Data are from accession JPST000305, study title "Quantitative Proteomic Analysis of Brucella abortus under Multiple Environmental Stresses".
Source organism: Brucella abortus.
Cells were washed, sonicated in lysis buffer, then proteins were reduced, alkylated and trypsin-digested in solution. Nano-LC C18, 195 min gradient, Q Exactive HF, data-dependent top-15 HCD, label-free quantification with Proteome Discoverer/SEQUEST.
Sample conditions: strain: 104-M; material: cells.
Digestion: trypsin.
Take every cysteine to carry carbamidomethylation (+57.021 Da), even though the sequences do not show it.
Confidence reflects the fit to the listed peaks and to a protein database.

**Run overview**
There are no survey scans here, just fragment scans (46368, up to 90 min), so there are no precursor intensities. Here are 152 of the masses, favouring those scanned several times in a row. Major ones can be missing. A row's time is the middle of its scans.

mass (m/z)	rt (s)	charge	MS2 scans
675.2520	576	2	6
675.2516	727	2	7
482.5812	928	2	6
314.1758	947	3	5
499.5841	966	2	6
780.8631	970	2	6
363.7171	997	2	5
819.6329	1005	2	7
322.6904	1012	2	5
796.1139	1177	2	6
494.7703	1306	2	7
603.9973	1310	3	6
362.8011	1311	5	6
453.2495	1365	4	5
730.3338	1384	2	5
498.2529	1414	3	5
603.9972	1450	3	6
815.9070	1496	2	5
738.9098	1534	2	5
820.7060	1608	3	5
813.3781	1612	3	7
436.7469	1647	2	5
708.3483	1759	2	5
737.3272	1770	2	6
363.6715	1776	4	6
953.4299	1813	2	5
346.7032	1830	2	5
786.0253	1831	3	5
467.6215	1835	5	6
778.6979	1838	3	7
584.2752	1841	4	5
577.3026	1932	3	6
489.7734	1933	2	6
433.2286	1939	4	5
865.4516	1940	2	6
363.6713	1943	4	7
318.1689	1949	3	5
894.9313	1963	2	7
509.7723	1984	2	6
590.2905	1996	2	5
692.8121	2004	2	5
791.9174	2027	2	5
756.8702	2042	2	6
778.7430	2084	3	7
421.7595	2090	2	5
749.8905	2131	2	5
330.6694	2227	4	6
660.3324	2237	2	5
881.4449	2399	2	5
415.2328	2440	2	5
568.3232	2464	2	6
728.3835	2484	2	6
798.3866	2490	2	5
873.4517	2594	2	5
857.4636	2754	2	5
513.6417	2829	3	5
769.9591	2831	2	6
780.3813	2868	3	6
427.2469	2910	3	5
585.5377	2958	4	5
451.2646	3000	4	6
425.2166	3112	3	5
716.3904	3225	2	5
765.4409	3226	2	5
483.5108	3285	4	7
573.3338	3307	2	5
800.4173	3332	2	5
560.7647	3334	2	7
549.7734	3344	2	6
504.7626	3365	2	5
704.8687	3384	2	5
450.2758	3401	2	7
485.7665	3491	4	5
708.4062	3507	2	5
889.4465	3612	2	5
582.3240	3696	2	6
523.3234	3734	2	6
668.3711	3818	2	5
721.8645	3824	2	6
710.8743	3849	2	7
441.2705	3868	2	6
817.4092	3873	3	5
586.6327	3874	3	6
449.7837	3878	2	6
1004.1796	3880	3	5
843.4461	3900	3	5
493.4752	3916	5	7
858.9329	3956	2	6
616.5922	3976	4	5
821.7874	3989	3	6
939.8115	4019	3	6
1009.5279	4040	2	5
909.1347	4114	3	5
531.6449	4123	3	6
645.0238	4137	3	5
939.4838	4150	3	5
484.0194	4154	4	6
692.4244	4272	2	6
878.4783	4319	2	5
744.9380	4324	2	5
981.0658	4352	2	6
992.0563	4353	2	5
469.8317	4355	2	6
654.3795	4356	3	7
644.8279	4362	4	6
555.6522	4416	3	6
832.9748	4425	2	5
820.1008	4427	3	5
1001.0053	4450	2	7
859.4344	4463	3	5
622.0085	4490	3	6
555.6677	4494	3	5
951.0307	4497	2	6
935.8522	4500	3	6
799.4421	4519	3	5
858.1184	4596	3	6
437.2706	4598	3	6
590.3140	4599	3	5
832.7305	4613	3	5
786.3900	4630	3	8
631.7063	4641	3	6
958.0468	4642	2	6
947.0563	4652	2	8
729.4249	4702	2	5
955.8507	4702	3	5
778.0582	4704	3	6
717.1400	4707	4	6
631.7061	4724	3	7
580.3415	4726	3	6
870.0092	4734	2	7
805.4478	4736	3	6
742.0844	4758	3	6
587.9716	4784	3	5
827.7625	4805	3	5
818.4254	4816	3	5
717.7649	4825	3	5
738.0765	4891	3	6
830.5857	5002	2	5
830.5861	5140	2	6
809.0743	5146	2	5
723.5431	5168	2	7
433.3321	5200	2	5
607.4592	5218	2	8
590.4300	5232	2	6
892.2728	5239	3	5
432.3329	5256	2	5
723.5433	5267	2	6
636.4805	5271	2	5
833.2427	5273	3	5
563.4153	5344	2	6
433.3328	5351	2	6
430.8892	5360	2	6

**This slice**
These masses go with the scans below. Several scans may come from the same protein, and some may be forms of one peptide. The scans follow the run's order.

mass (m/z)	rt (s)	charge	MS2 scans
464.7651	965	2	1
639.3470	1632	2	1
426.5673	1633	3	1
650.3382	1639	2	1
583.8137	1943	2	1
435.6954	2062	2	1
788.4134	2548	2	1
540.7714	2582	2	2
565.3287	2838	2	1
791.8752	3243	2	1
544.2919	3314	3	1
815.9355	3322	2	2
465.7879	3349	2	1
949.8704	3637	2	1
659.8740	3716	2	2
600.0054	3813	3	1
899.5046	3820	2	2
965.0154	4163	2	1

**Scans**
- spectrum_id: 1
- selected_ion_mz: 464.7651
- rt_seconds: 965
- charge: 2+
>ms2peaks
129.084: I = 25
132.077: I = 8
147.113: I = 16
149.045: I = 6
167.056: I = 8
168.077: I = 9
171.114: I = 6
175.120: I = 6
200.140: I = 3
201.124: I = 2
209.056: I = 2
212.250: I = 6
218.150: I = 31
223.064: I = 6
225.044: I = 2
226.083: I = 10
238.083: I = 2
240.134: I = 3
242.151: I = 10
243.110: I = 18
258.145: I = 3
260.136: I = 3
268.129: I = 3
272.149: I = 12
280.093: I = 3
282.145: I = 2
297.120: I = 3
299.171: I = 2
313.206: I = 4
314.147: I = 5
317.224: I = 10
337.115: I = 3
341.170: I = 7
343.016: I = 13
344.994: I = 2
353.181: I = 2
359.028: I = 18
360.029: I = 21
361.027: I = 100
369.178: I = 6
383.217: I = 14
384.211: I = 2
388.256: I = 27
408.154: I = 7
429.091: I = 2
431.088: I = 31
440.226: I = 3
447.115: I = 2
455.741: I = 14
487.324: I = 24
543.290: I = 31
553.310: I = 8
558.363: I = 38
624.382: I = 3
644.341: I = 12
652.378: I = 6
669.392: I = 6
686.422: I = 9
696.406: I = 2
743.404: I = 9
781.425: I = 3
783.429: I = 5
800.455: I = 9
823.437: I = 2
Candidate peptides:
* GANQAVAVAK [confident, 99%]
Protein: Ribokinase (rbsK, Q57A76)
Peak labels: y1 (147.113) | y2-H2O (200.140) | y2-NH3 (201.124) | y2 (218.150) | b3-NH3 (226.083) | int(AVA) (242.151) | b3 (243.110) | int(QAV) (299.171) | int(ANQ) (314.147) | y4 (388.256) | y5 (487.324) | y6 (558.363) | y7-NH3 (669.392) | y7 (686.422)

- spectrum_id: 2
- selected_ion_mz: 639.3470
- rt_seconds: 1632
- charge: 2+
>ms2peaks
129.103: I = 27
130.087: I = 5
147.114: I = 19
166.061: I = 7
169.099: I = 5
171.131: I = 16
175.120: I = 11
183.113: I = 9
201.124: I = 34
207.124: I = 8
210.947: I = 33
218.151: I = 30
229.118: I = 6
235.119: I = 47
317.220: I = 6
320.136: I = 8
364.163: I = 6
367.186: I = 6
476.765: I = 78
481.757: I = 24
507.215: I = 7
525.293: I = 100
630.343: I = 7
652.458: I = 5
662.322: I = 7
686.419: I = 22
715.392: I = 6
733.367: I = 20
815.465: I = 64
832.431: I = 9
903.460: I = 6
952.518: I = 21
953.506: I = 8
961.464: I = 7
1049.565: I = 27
Candidate peptides:
* EVPHEANLAVAK [confident, 99%]
Protein: Ribokinase (rbsK, Q57A76)
Peak labels: y1-H2O (129.103) | y1-NH3 (130.087) | y1 (147.114) | a2 (201.124) | int(PH-CO) (207.124) | y2 (218.151) | b2 (229.118) | int(PH) (235.119) | y3 (317.220) | int(PHE) (364.163) | y9^2 (476.765) | y10^2 (525.293) | prec-H2O^2 (630.343) | int(PHEANL) (662.322) | y7 (686.419) | y8 (815.465) | y9 (952.518) | b9 (961.464) | y10 (1049.565)

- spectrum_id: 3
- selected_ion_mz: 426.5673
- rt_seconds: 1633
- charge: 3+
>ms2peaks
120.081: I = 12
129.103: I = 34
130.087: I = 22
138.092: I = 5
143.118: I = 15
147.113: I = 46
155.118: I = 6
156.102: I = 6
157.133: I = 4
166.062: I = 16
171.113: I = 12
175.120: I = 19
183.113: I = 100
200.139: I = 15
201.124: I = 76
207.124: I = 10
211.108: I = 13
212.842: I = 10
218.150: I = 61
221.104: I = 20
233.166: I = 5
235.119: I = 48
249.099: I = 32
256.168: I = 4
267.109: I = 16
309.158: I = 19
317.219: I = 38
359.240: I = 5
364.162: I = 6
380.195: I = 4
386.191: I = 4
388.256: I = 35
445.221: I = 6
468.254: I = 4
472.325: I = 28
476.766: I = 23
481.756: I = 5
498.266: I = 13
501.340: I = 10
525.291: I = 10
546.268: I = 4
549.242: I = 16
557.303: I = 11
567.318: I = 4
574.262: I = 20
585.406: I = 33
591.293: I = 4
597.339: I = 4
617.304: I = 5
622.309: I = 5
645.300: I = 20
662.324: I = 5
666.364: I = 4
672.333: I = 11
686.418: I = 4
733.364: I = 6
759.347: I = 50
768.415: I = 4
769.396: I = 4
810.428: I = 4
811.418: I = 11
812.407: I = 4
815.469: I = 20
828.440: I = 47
Same neutral mass as scan 2, at another charge and at about the same time. The peaks in common include scan 2's y1, y2, y3, y7, y8, y9^2 and y10^2.
Candidate peptides:
* EVPHEANLAVAK [confident, 99%]
Protein: Ribokinase (rbsK, Q57A76)
Peak labels: y1-H2O (129.103) | y1-NH3 (130.087) | int(AV-CO) (143.118) | y1 (147.113) | int(AV) (171.113) | y2-H2O (200.139) | a2 (201.124) | int(PH-CO) (207.124) | b2-H2O (211.108) | y2 (218.150) | int(PH) (235.119) | y3 (317.219) | int(PHE) (364.162) | y4 (388.256) | b4-H2O (445.221) | y9-NH3^2 (468.254) | y9^2 (476.766) | y5 (501.340) | y10^2 (525.291) | int(PHEAN) (549.242) | b5-H2O (574.262) | b6-H2O (645.300) | int(PHEANL) (662.324) | y7 (686.418) | b7-H2O (759.347) | y8 (815.469)
Apparently also in the isolation window: EHILLAR, charge 2, m/z 426.26; its peaks: y1 (175.120) | b2 (267.109) | y3 (359.240) | b3 (380.195) | y4 (472.325) | y5 (585.406)

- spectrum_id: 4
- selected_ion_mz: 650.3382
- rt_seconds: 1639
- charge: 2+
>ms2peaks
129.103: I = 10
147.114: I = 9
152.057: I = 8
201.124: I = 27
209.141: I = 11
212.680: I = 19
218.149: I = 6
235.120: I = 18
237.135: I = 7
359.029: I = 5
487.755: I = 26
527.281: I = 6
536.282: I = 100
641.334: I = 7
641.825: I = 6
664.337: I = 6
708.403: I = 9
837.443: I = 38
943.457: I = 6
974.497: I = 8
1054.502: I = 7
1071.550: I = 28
Candidate peptides:
* EVPHEANLAVAK with a sodium ion in place of a proton (+21.982 Da) (unlocalised) [tentative, 40%]
Protein: Ribokinase (rbsK, Q57A76), if the peptide is right
Peak labels: y1-H2O (129.103) | y1 (147.114) | a2 (201.124) | y2 (218.149) | int(PH) (235.120) | y9^2 (487.755) | y10-H2O^2 (527.281) | y10^2 (536.282) | prec-H2O^2 (641.334) | prec-NH3^2 (641.825) | y8 (837.443) | y9 (974.497) | y10 (1071.550)

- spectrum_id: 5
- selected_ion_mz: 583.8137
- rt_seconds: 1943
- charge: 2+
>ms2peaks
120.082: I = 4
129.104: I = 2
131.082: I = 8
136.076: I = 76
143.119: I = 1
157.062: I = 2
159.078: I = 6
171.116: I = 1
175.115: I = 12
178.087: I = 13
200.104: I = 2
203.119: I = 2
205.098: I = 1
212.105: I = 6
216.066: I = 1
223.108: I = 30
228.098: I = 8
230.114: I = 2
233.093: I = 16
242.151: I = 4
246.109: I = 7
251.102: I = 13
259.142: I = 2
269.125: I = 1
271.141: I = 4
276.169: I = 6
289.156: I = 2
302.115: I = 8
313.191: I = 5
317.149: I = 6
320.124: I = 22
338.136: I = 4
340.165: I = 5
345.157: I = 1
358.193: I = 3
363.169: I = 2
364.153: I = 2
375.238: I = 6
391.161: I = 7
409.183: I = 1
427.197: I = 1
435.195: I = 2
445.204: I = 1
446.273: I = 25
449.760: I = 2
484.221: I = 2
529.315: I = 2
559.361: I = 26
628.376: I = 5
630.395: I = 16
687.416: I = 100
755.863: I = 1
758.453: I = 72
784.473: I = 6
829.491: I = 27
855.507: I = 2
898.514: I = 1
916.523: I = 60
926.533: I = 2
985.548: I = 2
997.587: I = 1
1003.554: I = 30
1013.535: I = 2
Candidate peptides:
* YSSAAGAIAVTR [confident, 99%]
Protein: Ribokinase (rbsK, Q57A76)
Peak labels: int(SA-CO) (131.082) | immonium Y (136.076) | int(SA) (159.078) | int(AAG) (200.104) | int(SAA-H2O) (212.105) | a2 (223.108) | int(SSA-H2O) (228.098) | int(SAA) (230.114) | b2-H2O (233.093) | int(SSA) (246.109) | b2 (251.102) | y2-NH3 (259.142) | int(AAGA) (271.141) | y2 (276.169) | int(SSAA) (317.149) | b3-H2O (320.124) | b3 (338.136) | y3 (375.238) | b4-H2O (391.161) | y4 (446.273) | y10-H2O^2 (449.760) | y5 (559.361) | y6 (630.395) | y7 (687.416) | y8 (758.453) | y9 (829.491) | y10-H2O (898.514) | y10 (916.523) | y11-H2O (985.548) | y11 (1003.554)
Apparently also in the isolation window: VAAAAGVVVAPSR, charge 2, m/z 584.35; its peaks: b3 (242.151) | y6 (628.376) | y8 (784.473) | y9 (855.507) | y11 (997.587)

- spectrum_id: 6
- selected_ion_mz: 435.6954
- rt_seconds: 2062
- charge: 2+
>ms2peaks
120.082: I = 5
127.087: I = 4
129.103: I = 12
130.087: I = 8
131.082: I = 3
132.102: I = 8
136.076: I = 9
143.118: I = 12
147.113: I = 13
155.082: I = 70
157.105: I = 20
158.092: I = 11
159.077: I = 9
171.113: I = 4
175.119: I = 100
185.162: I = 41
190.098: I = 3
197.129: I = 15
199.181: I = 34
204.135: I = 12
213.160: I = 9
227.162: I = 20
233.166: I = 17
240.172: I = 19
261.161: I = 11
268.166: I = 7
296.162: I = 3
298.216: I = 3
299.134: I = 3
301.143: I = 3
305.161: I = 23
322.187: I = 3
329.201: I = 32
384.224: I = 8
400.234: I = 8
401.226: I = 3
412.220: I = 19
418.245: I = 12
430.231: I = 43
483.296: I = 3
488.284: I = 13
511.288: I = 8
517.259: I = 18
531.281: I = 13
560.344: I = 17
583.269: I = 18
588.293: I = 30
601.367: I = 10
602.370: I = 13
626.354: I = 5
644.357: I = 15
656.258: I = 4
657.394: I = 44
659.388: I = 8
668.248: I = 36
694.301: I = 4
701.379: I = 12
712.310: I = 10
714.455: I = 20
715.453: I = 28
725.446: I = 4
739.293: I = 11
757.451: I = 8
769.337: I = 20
Candidate peptides:
* TGESGVDAI, carrying a sodium ion in place of a proton (+21.982 Da) at an undetermined site [tentative, 40%]
Protein: Nitrogen regulatory protein P-II (glnB, Q57DC4), if the peptide is right
Peak labels: a2 (131.082) | y1 (132.102) | b2 (159.077) | y6 (583.269) | b7 (668.248) | y7-H2O (694.301) | y7 (712.310) | b8 (739.293) | y8 (769.337)

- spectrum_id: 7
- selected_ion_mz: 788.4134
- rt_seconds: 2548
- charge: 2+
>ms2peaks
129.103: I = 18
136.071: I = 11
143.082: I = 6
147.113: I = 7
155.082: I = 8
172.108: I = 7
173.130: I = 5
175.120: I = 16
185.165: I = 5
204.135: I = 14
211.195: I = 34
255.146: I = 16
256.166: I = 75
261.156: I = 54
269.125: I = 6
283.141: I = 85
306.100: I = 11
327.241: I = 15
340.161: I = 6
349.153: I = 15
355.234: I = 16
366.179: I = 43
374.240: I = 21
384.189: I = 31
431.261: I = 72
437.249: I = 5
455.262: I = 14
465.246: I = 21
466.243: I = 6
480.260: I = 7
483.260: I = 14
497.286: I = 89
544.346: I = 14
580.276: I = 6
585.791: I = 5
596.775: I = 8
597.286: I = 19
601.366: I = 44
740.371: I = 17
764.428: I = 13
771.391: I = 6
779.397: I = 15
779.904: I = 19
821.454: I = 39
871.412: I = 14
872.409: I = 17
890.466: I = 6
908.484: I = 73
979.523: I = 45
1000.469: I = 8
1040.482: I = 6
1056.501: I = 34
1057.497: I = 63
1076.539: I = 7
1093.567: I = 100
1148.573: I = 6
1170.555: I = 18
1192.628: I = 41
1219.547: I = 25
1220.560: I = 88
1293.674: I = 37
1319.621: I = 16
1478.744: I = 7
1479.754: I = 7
Candidate peptides:
* PGQTVNASGYGIGLGGK [confident, 99%]
Protein: Ribokinase (rbsK, Q57A76)
Peak labels: y1-H2O (129.103) | y1 (147.113) | b2 (155.082) | y2 (204.135) | a3 (255.146) | y3 (261.156) | b3 (283.141) | b4-H2O (366.179) | y4 (374.240) | b4 (384.189) | y5 (431.261) | a5 (455.262) | b5-H2O (465.246) | b5 (483.260) | y6 (544.346) | b6-NH3 (580.276) | y7 (601.366) | y8 (764.428) | prec-H2O^2 (779.397) | prec-NH3^2 (779.904) | y9 (821.454) | y10-H2O (890.466) | y10 (908.484) | y11 (979.523) | y12-NH3 (1076.539) | y12 (1093.567) | y13 (1192.628) | y14 (1293.674)

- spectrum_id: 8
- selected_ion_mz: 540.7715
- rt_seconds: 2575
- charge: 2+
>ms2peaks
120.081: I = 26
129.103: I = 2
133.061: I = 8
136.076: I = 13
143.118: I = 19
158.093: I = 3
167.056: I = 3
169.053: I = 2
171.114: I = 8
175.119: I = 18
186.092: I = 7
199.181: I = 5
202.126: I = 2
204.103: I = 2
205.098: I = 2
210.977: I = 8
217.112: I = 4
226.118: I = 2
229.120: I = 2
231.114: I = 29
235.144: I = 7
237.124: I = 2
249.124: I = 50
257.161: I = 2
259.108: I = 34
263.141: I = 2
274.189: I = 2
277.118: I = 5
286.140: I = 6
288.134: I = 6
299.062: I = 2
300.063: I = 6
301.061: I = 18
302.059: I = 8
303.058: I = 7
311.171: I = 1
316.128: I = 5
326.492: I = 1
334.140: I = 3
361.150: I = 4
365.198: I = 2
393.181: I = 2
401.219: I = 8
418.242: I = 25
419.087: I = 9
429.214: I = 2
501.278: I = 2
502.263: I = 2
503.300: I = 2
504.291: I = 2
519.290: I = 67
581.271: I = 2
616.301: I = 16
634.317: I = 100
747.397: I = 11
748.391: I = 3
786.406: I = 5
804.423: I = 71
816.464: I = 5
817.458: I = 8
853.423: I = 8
Candidate peptides:
* EFGLDTGSVR [confident, 99%]
Protein: Ribokinase (rbsK, Q57A76)
Peak labels: immonium F (120.081) | int(GL-CO) (143.118) | y1-NH3 (158.093) | int(GL) (171.114) | y1 (175.119) | int(FG) (205.098) | int(LD) (229.120) | a2 (249.124) | y2-NH3 (257.161) | b2-H2O (259.108) | y2 (274.189) | b2 (277.118) | int(GLD) (286.140) | b3-H2O (316.128) | b3 (334.140) | y7-H2O^2 (365.198) | y4-NH3 (401.219) | y4 (418.242) | b4-H2O (429.214) | y5-H2O (501.278) | y5-NH3 (502.263) | y5 (519.290) | y6-H2O (616.301) | y6 (634.317) | y7 (747.397) | y8-H2O (786.406) | y8 (804.423)

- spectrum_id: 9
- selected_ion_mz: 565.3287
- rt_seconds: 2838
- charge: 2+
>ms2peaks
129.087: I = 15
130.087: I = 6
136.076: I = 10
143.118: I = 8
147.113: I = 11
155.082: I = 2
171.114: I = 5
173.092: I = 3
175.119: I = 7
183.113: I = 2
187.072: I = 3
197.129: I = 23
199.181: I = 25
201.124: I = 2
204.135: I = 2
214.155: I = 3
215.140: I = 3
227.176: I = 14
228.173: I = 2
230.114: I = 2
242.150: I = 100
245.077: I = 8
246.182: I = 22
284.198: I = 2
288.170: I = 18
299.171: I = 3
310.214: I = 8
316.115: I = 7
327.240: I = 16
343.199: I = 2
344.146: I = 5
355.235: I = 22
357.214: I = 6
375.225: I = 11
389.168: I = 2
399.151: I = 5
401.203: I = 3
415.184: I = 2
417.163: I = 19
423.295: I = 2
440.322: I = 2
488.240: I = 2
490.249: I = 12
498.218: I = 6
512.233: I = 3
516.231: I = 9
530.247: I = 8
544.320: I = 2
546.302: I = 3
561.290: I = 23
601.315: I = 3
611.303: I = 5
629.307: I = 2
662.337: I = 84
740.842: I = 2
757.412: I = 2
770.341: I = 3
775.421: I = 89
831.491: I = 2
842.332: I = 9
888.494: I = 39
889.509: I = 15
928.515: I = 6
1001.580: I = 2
Candidate peptides:
* GALLITADEVK [confident, 99%]
Protein: Ribokinase (rbsK, Q57A76)
Peak labels: y1-NH3 (130.087) | y1 (147.113) | int(TA-H2O) (155.082) | int(TA) (173.092) | int(AD) (187.072) | int(IT-H2O) (197.129) | int(LL-CO) (199.181) | a3 (214.155) | int(IT) (215.140) | int(LL) (227.176) | y2-H2O (228.173) | b3 (242.150) | int(DE) (245.077) | y2 (246.182) | int(ADE) (316.115) | a4 (327.240) | int(DEV) (344.146) | b4 (355.235) | y3-H2O (357.214) | y3 (375.225) | int(ITAD) (401.203) | int(ADEV) (415.184) | int(TADE) (417.163) | y4 (490.249) | y5 (561.290) | y6 (662.337) | y7-H2O (757.412) | y7 (775.421)

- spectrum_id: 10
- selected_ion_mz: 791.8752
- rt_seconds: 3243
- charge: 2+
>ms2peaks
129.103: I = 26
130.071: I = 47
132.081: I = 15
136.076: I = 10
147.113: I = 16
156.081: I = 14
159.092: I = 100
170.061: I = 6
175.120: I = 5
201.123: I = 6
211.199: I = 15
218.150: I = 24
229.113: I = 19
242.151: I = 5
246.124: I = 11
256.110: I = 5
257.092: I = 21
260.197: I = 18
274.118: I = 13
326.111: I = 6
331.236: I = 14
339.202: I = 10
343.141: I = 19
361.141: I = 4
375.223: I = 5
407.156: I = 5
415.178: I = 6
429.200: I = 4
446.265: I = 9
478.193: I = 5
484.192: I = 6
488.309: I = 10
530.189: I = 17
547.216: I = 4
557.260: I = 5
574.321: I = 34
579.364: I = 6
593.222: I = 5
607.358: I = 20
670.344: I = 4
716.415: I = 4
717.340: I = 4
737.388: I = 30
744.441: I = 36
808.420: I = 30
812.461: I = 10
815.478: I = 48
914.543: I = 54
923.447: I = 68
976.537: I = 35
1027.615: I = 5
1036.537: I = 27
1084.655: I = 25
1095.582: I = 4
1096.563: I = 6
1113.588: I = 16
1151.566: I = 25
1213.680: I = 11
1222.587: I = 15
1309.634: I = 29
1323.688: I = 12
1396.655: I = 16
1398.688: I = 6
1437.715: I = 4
Candidate peptides:
* WSSADIDAYGADIAK [confident, 99%]
Protein: Ribokinase (rbsK, Q57A76)
Peak labels: y1-H2O (129.103) | immonium Y (136.076) | y1 (147.113) | immonium W (159.092) | y2-NH3 (201.123) | y2 (218.150) | a2 (246.124) | b2-H2O (256.110) | b2 (274.118) | y3 (331.236) | b3-H2O (343.141) | int(DAYG) (407.156) | y4 (446.265) | b5 (547.216) | y6 (574.321) | y7 (737.388) | y8 (808.420) | y9 (923.447) | y10 (1036.537) | y11 (1151.566) | y12 (1222.587) | y13 (1309.634) | y14 (1396.655)
Apparently also in the isolation window: DKLIHPYLDIDLK, charge 2, m/z 791.95; its peaks: y2 (260.197) | y3 (375.223) | y4 (488.309) | b5 (607.358) | y6 (716.415) | y8 (976.537) | b9 (1095.582)

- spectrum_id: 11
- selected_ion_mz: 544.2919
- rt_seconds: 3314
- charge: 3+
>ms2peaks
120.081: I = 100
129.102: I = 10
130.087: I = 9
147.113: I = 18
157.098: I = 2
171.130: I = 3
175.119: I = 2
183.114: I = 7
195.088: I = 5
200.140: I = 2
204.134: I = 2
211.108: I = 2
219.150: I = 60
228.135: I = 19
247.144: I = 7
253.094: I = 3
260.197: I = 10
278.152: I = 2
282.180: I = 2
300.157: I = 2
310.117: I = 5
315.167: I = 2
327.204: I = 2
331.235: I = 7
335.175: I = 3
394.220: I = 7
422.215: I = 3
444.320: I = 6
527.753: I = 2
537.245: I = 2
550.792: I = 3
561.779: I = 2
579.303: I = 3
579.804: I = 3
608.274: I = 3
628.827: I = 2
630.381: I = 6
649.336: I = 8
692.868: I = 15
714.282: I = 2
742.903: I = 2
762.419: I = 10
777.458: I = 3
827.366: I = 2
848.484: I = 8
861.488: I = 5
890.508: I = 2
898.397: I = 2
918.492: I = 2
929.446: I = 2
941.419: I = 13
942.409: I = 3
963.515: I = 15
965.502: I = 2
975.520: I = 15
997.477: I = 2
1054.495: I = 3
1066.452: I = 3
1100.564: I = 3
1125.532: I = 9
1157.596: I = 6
Candidate peptides:
* FVGAVGHDAFGELALK [confident, 99%]
Protein: Ribokinase (rbsK, Q57A76)
Peak labels: immonium F (120.081) | y1-H2O (129.102) | y1-NH3 (130.087) | y1 (147.113) | int(VG) (157.098) | int(GH) (195.088) | a2 (219.150) | int(VGA) (228.135) | b2 (247.144) | int(HD) (253.094) | y2 (260.197) | int(GEL) (300.157) | int(GHD) (310.117) | int(VGAV) (327.204) | y3 (331.235) | y4 (444.320) | y10^2 (550.792) | y11^2 (579.303) | y11^2 13C (579.804) | y12^2 (628.827) | y6 (630.381) | y14^2 (692.868) | y7 (777.458) | y8 (848.484) | y9 (963.515) | y10 (1100.564) | y11 (1157.596)

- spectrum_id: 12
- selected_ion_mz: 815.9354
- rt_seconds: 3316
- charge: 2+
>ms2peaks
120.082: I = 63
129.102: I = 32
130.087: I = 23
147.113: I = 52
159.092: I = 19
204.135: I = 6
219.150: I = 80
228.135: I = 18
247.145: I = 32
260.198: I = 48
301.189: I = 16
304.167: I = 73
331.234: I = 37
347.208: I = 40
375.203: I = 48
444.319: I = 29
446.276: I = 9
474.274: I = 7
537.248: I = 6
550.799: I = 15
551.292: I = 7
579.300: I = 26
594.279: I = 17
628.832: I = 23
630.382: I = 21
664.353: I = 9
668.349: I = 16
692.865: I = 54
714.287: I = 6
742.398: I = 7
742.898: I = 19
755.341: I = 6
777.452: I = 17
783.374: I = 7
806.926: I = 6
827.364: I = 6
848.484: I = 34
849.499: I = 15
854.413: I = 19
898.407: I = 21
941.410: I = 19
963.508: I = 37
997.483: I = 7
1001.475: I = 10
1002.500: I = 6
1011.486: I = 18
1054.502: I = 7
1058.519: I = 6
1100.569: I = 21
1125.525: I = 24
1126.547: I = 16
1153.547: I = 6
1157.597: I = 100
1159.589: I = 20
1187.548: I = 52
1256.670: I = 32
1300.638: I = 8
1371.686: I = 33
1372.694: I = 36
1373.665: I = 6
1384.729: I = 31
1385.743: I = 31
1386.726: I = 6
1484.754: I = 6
The same neutral mass as scan 11, in a different charge state and at about the same time. Recurring here: scan 11's y8, y9, y10, y10^2, y11, y11^2, y12^2 and y14^2.
Candidate peptides:
* FVGAVGHDAFGELALK [confident, 99%]
Protein: Ribokinase (rbsK, Q57A76)
Peak labels: immonium F (120.082) | y1-H2O (129.102) | y1-NH3 (130.087) | y1 (147.113) | a2 (219.150) | int(VGA) (228.135) | b2 (247.145) | y2 (260.198) | b3 (304.167) | y3 (331.234) | a4 (347.208) | b4 (375.203) | y4 (444.319) | a5 (446.276) | b5 (474.274) | y10^2 (550.799) | y11^2 (579.300) | b12^2 (594.279) | y12^2 (628.832) | y6 (630.382) | y13^2 (664.353) | b7 (668.349) | y14^2 (692.865) | y15^2 (742.398) | y7 (777.452) | b8 (783.374) | prec-H2O^2 (806.926) | y8 (848.484) | b9 (854.413) | y9 (963.508) | b10 (1001.475) | b11 (1058.519) | y10 (1100.569) | y11 (1157.597) | b12 (1187.548) | y12 (1256.670) | b13 (1300.638) | b14 (1371.686) | b14 13C (1372.694) | y14 (1384.729) | y14 13C (1385.743) | b15 (1484.754)

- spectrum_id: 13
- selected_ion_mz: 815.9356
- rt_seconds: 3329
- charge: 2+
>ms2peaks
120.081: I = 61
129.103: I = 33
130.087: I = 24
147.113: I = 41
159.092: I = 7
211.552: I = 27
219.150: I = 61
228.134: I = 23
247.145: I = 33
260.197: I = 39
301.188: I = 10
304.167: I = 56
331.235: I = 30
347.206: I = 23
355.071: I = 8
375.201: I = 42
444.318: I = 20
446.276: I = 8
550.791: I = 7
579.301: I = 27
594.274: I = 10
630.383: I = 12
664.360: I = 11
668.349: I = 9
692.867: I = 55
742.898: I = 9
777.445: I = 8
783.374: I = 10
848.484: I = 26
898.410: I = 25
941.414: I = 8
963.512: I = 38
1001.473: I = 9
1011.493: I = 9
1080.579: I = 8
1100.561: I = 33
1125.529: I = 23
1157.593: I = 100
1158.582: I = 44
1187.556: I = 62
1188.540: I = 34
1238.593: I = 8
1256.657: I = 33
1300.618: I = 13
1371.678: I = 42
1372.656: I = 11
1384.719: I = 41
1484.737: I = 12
The same precursor as scan 12 and at about the same time. Shared peaks include that scan's y10, y10^2, y11, y11^2, y12, y13^2, y14 and y14^2.
Candidate peptides:
* FVGAVGHDAFGELALK [confident, 99%]
Protein: Ribokinase (rbsK, Q57A76)
Peak labels: immonium F (120.081) | y1-H2O (129.103) | y1-NH3 (130.087) | y1 (147.113) | a2 (219.150) | int(VGA) (228.134) | b2 (247.145) | y2 (260.197) | b3 (304.167) | y3 (331.235) | a4 (347.206) | b4 (375.201) | y4 (444.318) | y10^2 (550.791) | y11^2 (579.301) | b12^2 (594.274) | y6 (630.383) | y13^2 (664.360) | b7 (668.349) | y14^2 (692.867) | y7 (777.445) | b8 (783.374) | y8 (848.484) | y9 (963.512) | b10 (1001.473) | y10 (1100.561) | y11 (1157.593) | b12 (1187.556) | y12 (1256.657) | b13 (1300.618) | b14 (1371.678) | y14 (1384.719) | b15 (1484.737)

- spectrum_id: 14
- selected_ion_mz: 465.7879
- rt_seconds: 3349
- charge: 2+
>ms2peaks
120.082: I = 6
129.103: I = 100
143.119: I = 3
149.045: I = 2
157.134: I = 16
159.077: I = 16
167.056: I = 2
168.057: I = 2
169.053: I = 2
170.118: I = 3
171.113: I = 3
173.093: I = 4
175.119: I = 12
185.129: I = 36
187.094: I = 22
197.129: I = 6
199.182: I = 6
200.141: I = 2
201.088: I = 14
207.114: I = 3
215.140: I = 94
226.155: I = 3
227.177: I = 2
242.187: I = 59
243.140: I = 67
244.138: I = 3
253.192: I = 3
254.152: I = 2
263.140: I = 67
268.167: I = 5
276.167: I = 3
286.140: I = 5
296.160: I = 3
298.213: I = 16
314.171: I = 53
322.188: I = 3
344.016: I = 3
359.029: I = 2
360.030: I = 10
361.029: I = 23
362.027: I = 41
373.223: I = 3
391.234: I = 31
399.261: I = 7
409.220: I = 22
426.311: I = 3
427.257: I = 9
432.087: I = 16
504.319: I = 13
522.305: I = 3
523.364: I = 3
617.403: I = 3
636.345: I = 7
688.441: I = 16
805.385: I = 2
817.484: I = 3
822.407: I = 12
Candidate peptides:
* IEAIIKPF [confident, 99%]
Protein: Nitrogen regulatory protein P-II (glnB, Q57DC4)
Peak labels: immonium F (120.082) | a2 (215.140) | y2 (263.140) | b3-H2O (296.160) | int(AII) (298.213) | b3 (314.171) | y3-H2O (373.223) | y3 (391.234) | a4 (399.261) | int(AIIK) (426.311) | b4 (427.257) | y4 (504.319) | y5 (617.403) | y6 (688.441) | y7 (817.484)

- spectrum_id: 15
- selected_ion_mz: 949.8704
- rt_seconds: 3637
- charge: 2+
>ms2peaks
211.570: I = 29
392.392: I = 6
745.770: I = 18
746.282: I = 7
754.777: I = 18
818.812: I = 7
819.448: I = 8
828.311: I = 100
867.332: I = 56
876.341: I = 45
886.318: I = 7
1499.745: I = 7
Candidate peptides: not identified

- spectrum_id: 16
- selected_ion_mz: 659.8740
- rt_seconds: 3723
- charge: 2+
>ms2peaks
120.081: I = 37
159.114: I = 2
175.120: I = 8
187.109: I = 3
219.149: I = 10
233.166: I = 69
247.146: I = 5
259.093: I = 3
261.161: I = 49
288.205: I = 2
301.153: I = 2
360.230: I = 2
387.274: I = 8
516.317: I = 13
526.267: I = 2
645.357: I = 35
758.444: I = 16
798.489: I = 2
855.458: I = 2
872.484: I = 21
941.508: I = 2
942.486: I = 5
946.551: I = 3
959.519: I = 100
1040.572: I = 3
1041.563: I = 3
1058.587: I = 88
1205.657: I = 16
Candidate peptides:
* IFVSNIEEVIR [confident, 99%]
Protein: Nitrogen regulatory protein P-II (glnB, Q57DC4)
Peak labels: immonium F (120.081) | int(VS-CO) (159.114) | y1 (175.120) | int(VS) (187.109) | int(FV-CO) (219.149) | a2 (233.166) | int(FV) (247.146) | int(EE) (259.093) | b2 (261.161) | y2 (288.205) | int(VSN) (301.153) | b3 (360.230) | y3 (387.274) | y4 (516.317) | y5 (645.357) | y6 (758.444) | y7-NH3 (855.458) | y7 (872.484) | y8-H2O (941.508) | y8-NH3 (942.486) | y8 (959.519) | y9-H2O (1040.572) | y9-NH3 (1041.563) | y9 (1058.587) | y10 (1205.657)

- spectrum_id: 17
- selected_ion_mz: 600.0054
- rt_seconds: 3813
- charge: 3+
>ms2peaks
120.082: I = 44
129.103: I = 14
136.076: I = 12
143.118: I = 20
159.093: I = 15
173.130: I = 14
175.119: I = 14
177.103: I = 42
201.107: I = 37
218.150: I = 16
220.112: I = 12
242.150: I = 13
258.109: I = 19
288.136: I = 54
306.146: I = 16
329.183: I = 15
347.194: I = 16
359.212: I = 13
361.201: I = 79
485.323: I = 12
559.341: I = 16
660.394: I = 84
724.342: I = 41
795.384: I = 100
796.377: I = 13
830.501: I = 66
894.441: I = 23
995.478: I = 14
Candidate peptides:
* EALQEVGLQGITVIEAK [fairly confident, 90%]
Protein: Nitrogen regulatory protein P-II (glnB, Q57DC4)
Peak labels: y1-H2O (129.103) | y2 (218.150) | y3-H2O (329.183) | y3 (347.194) | y5 (559.341) | y6 (660.394) | y8 (830.501)

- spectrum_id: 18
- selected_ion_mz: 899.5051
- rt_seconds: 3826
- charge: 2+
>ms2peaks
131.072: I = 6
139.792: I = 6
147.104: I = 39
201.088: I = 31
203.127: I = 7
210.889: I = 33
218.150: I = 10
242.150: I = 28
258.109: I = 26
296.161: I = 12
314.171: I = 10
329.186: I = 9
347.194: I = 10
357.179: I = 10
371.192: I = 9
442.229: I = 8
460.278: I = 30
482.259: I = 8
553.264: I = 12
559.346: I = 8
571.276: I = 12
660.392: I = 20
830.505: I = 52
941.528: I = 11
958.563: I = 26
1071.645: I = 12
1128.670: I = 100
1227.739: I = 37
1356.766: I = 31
Same neutral mass as scan 17, in a different charge state and at about the same time. Recurring here: scan 17's y2, y3, y5, y6 and y8.
Candidate peptides:
* EALQEVGLQGITVIEAK [confident, 99%]
Protein: Nitrogen regulatory protein P-II (glnB, Q57DC4)
Peak labels: b2 (201.088) | y2 (218.150) | int(LQ) (242.150) | int(QE) (258.109) | b3-H2O (296.161) | b3 (314.171) | y3-H2O (329.186) | y3 (347.194) | int(QEV) (357.179) | int(LQE) (371.192) | b4 (442.229) | y4 (460.278) | b5-H2O (553.264) | y5 (559.346) | b5 (571.276) | y6 (660.392) | y8 (830.505) | y9-NH3 (941.528) | y9 (958.563) | y10 (1071.645) | y11 (1128.670) | y12 (1227.739) | y13 (1356.766)

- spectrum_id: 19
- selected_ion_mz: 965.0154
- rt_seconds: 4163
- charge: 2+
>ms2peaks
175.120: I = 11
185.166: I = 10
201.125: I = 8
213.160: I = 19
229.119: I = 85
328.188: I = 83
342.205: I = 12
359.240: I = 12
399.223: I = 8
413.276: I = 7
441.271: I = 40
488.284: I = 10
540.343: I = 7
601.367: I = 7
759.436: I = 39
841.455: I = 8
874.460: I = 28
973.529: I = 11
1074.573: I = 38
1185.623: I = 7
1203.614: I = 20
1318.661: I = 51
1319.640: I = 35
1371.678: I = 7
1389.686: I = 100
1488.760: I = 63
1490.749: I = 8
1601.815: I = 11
Candidate peptides:
* VEVIVADETVDSAIEAIR [confident, 99%]
Protein: Nitrogen regulatory protein P-II (glnB, Q57DC4)
Peak labels: y1 (175.120) | int(VI-CO) (185.166) | a2 (201.125) | int(VI) (213.160) | b2 (229.119) | b3 (328.188) | int(EVI) (342.205) | y3 (359.240) | int(IVAD) (399.223) | a4 (413.276) | b4 (441.271) | y4 (488.284) | b5 (540.343) | y5 (601.367) | y7 (759.436) | y8 (874.460) | y9 (973.529) | y10 (1074.573) | y11-H2O (1185.623) | y11 (1203.614) | y12 (1318.661) | y13-H2O (1371.678) | y13 (1389.686) | y14 (1488.760) | y15 (1601.815)

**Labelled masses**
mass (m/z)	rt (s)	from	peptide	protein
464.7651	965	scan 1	GANQAVAVAK	rbsK
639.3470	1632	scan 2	EVPHEANLAVAK	rbsK
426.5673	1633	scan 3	EVPHEANLAVAK	rbsK
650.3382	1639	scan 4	EVPHEANLAVAK plus a sodium ion in place of a proton (+21.982 Da), site not determined (only a guess)	rbsK, if the peptide is right
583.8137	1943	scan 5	YSSAAGAIAVTR	rbsK
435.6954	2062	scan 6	TGESGVDAI, carrying a sodium ion in place of a proton (+21.982 Da) at an undetermined site (only a guess)	glnB, if the peptide is right
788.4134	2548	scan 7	PGQTVNASGYGIGLGGK	rbsK
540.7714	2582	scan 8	EFGLDTGSVR	rbsK
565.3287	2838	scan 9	GALLITADEVK	rbsK
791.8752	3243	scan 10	WSSADIDAYGADIAK	rbsK
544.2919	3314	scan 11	FVGAVGHDAFGELALK	rbsK
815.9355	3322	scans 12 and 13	FVGAVGHDAFGELALK	rbsK
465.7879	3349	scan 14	IEAIIKPF	glnB
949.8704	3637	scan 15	unknown	-
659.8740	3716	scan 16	IFVSNIEEVIR	glnB
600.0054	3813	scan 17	EALQEVGLQGITVIEAK	glnB
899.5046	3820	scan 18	EALQEVGLQGITVIEAK	glnB
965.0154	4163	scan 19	VEVIVADETVDSAIEAIR	glnB

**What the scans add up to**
- Scans 1, 2, 3, 5, 7, 8, 9, 10, 11, 12 and 13: 8 peptides of Ribokinase (rbsK, Q57A76). These scans cover residues 30-56, 63-78, 82-91, 123-137, 146-157, 233-243 and 282-293 of its 313 residues. Scan 4 may belong here too.
- Scans 14, 16, 17, 18 and 19: 4 peptides of Nitrogen regulatory protein P-II (glnB, Q57DC4). These scans cover residues 4-11, 18-34, 61-78 and 91-101 of its 112 residues. Scan 6 may belong here too.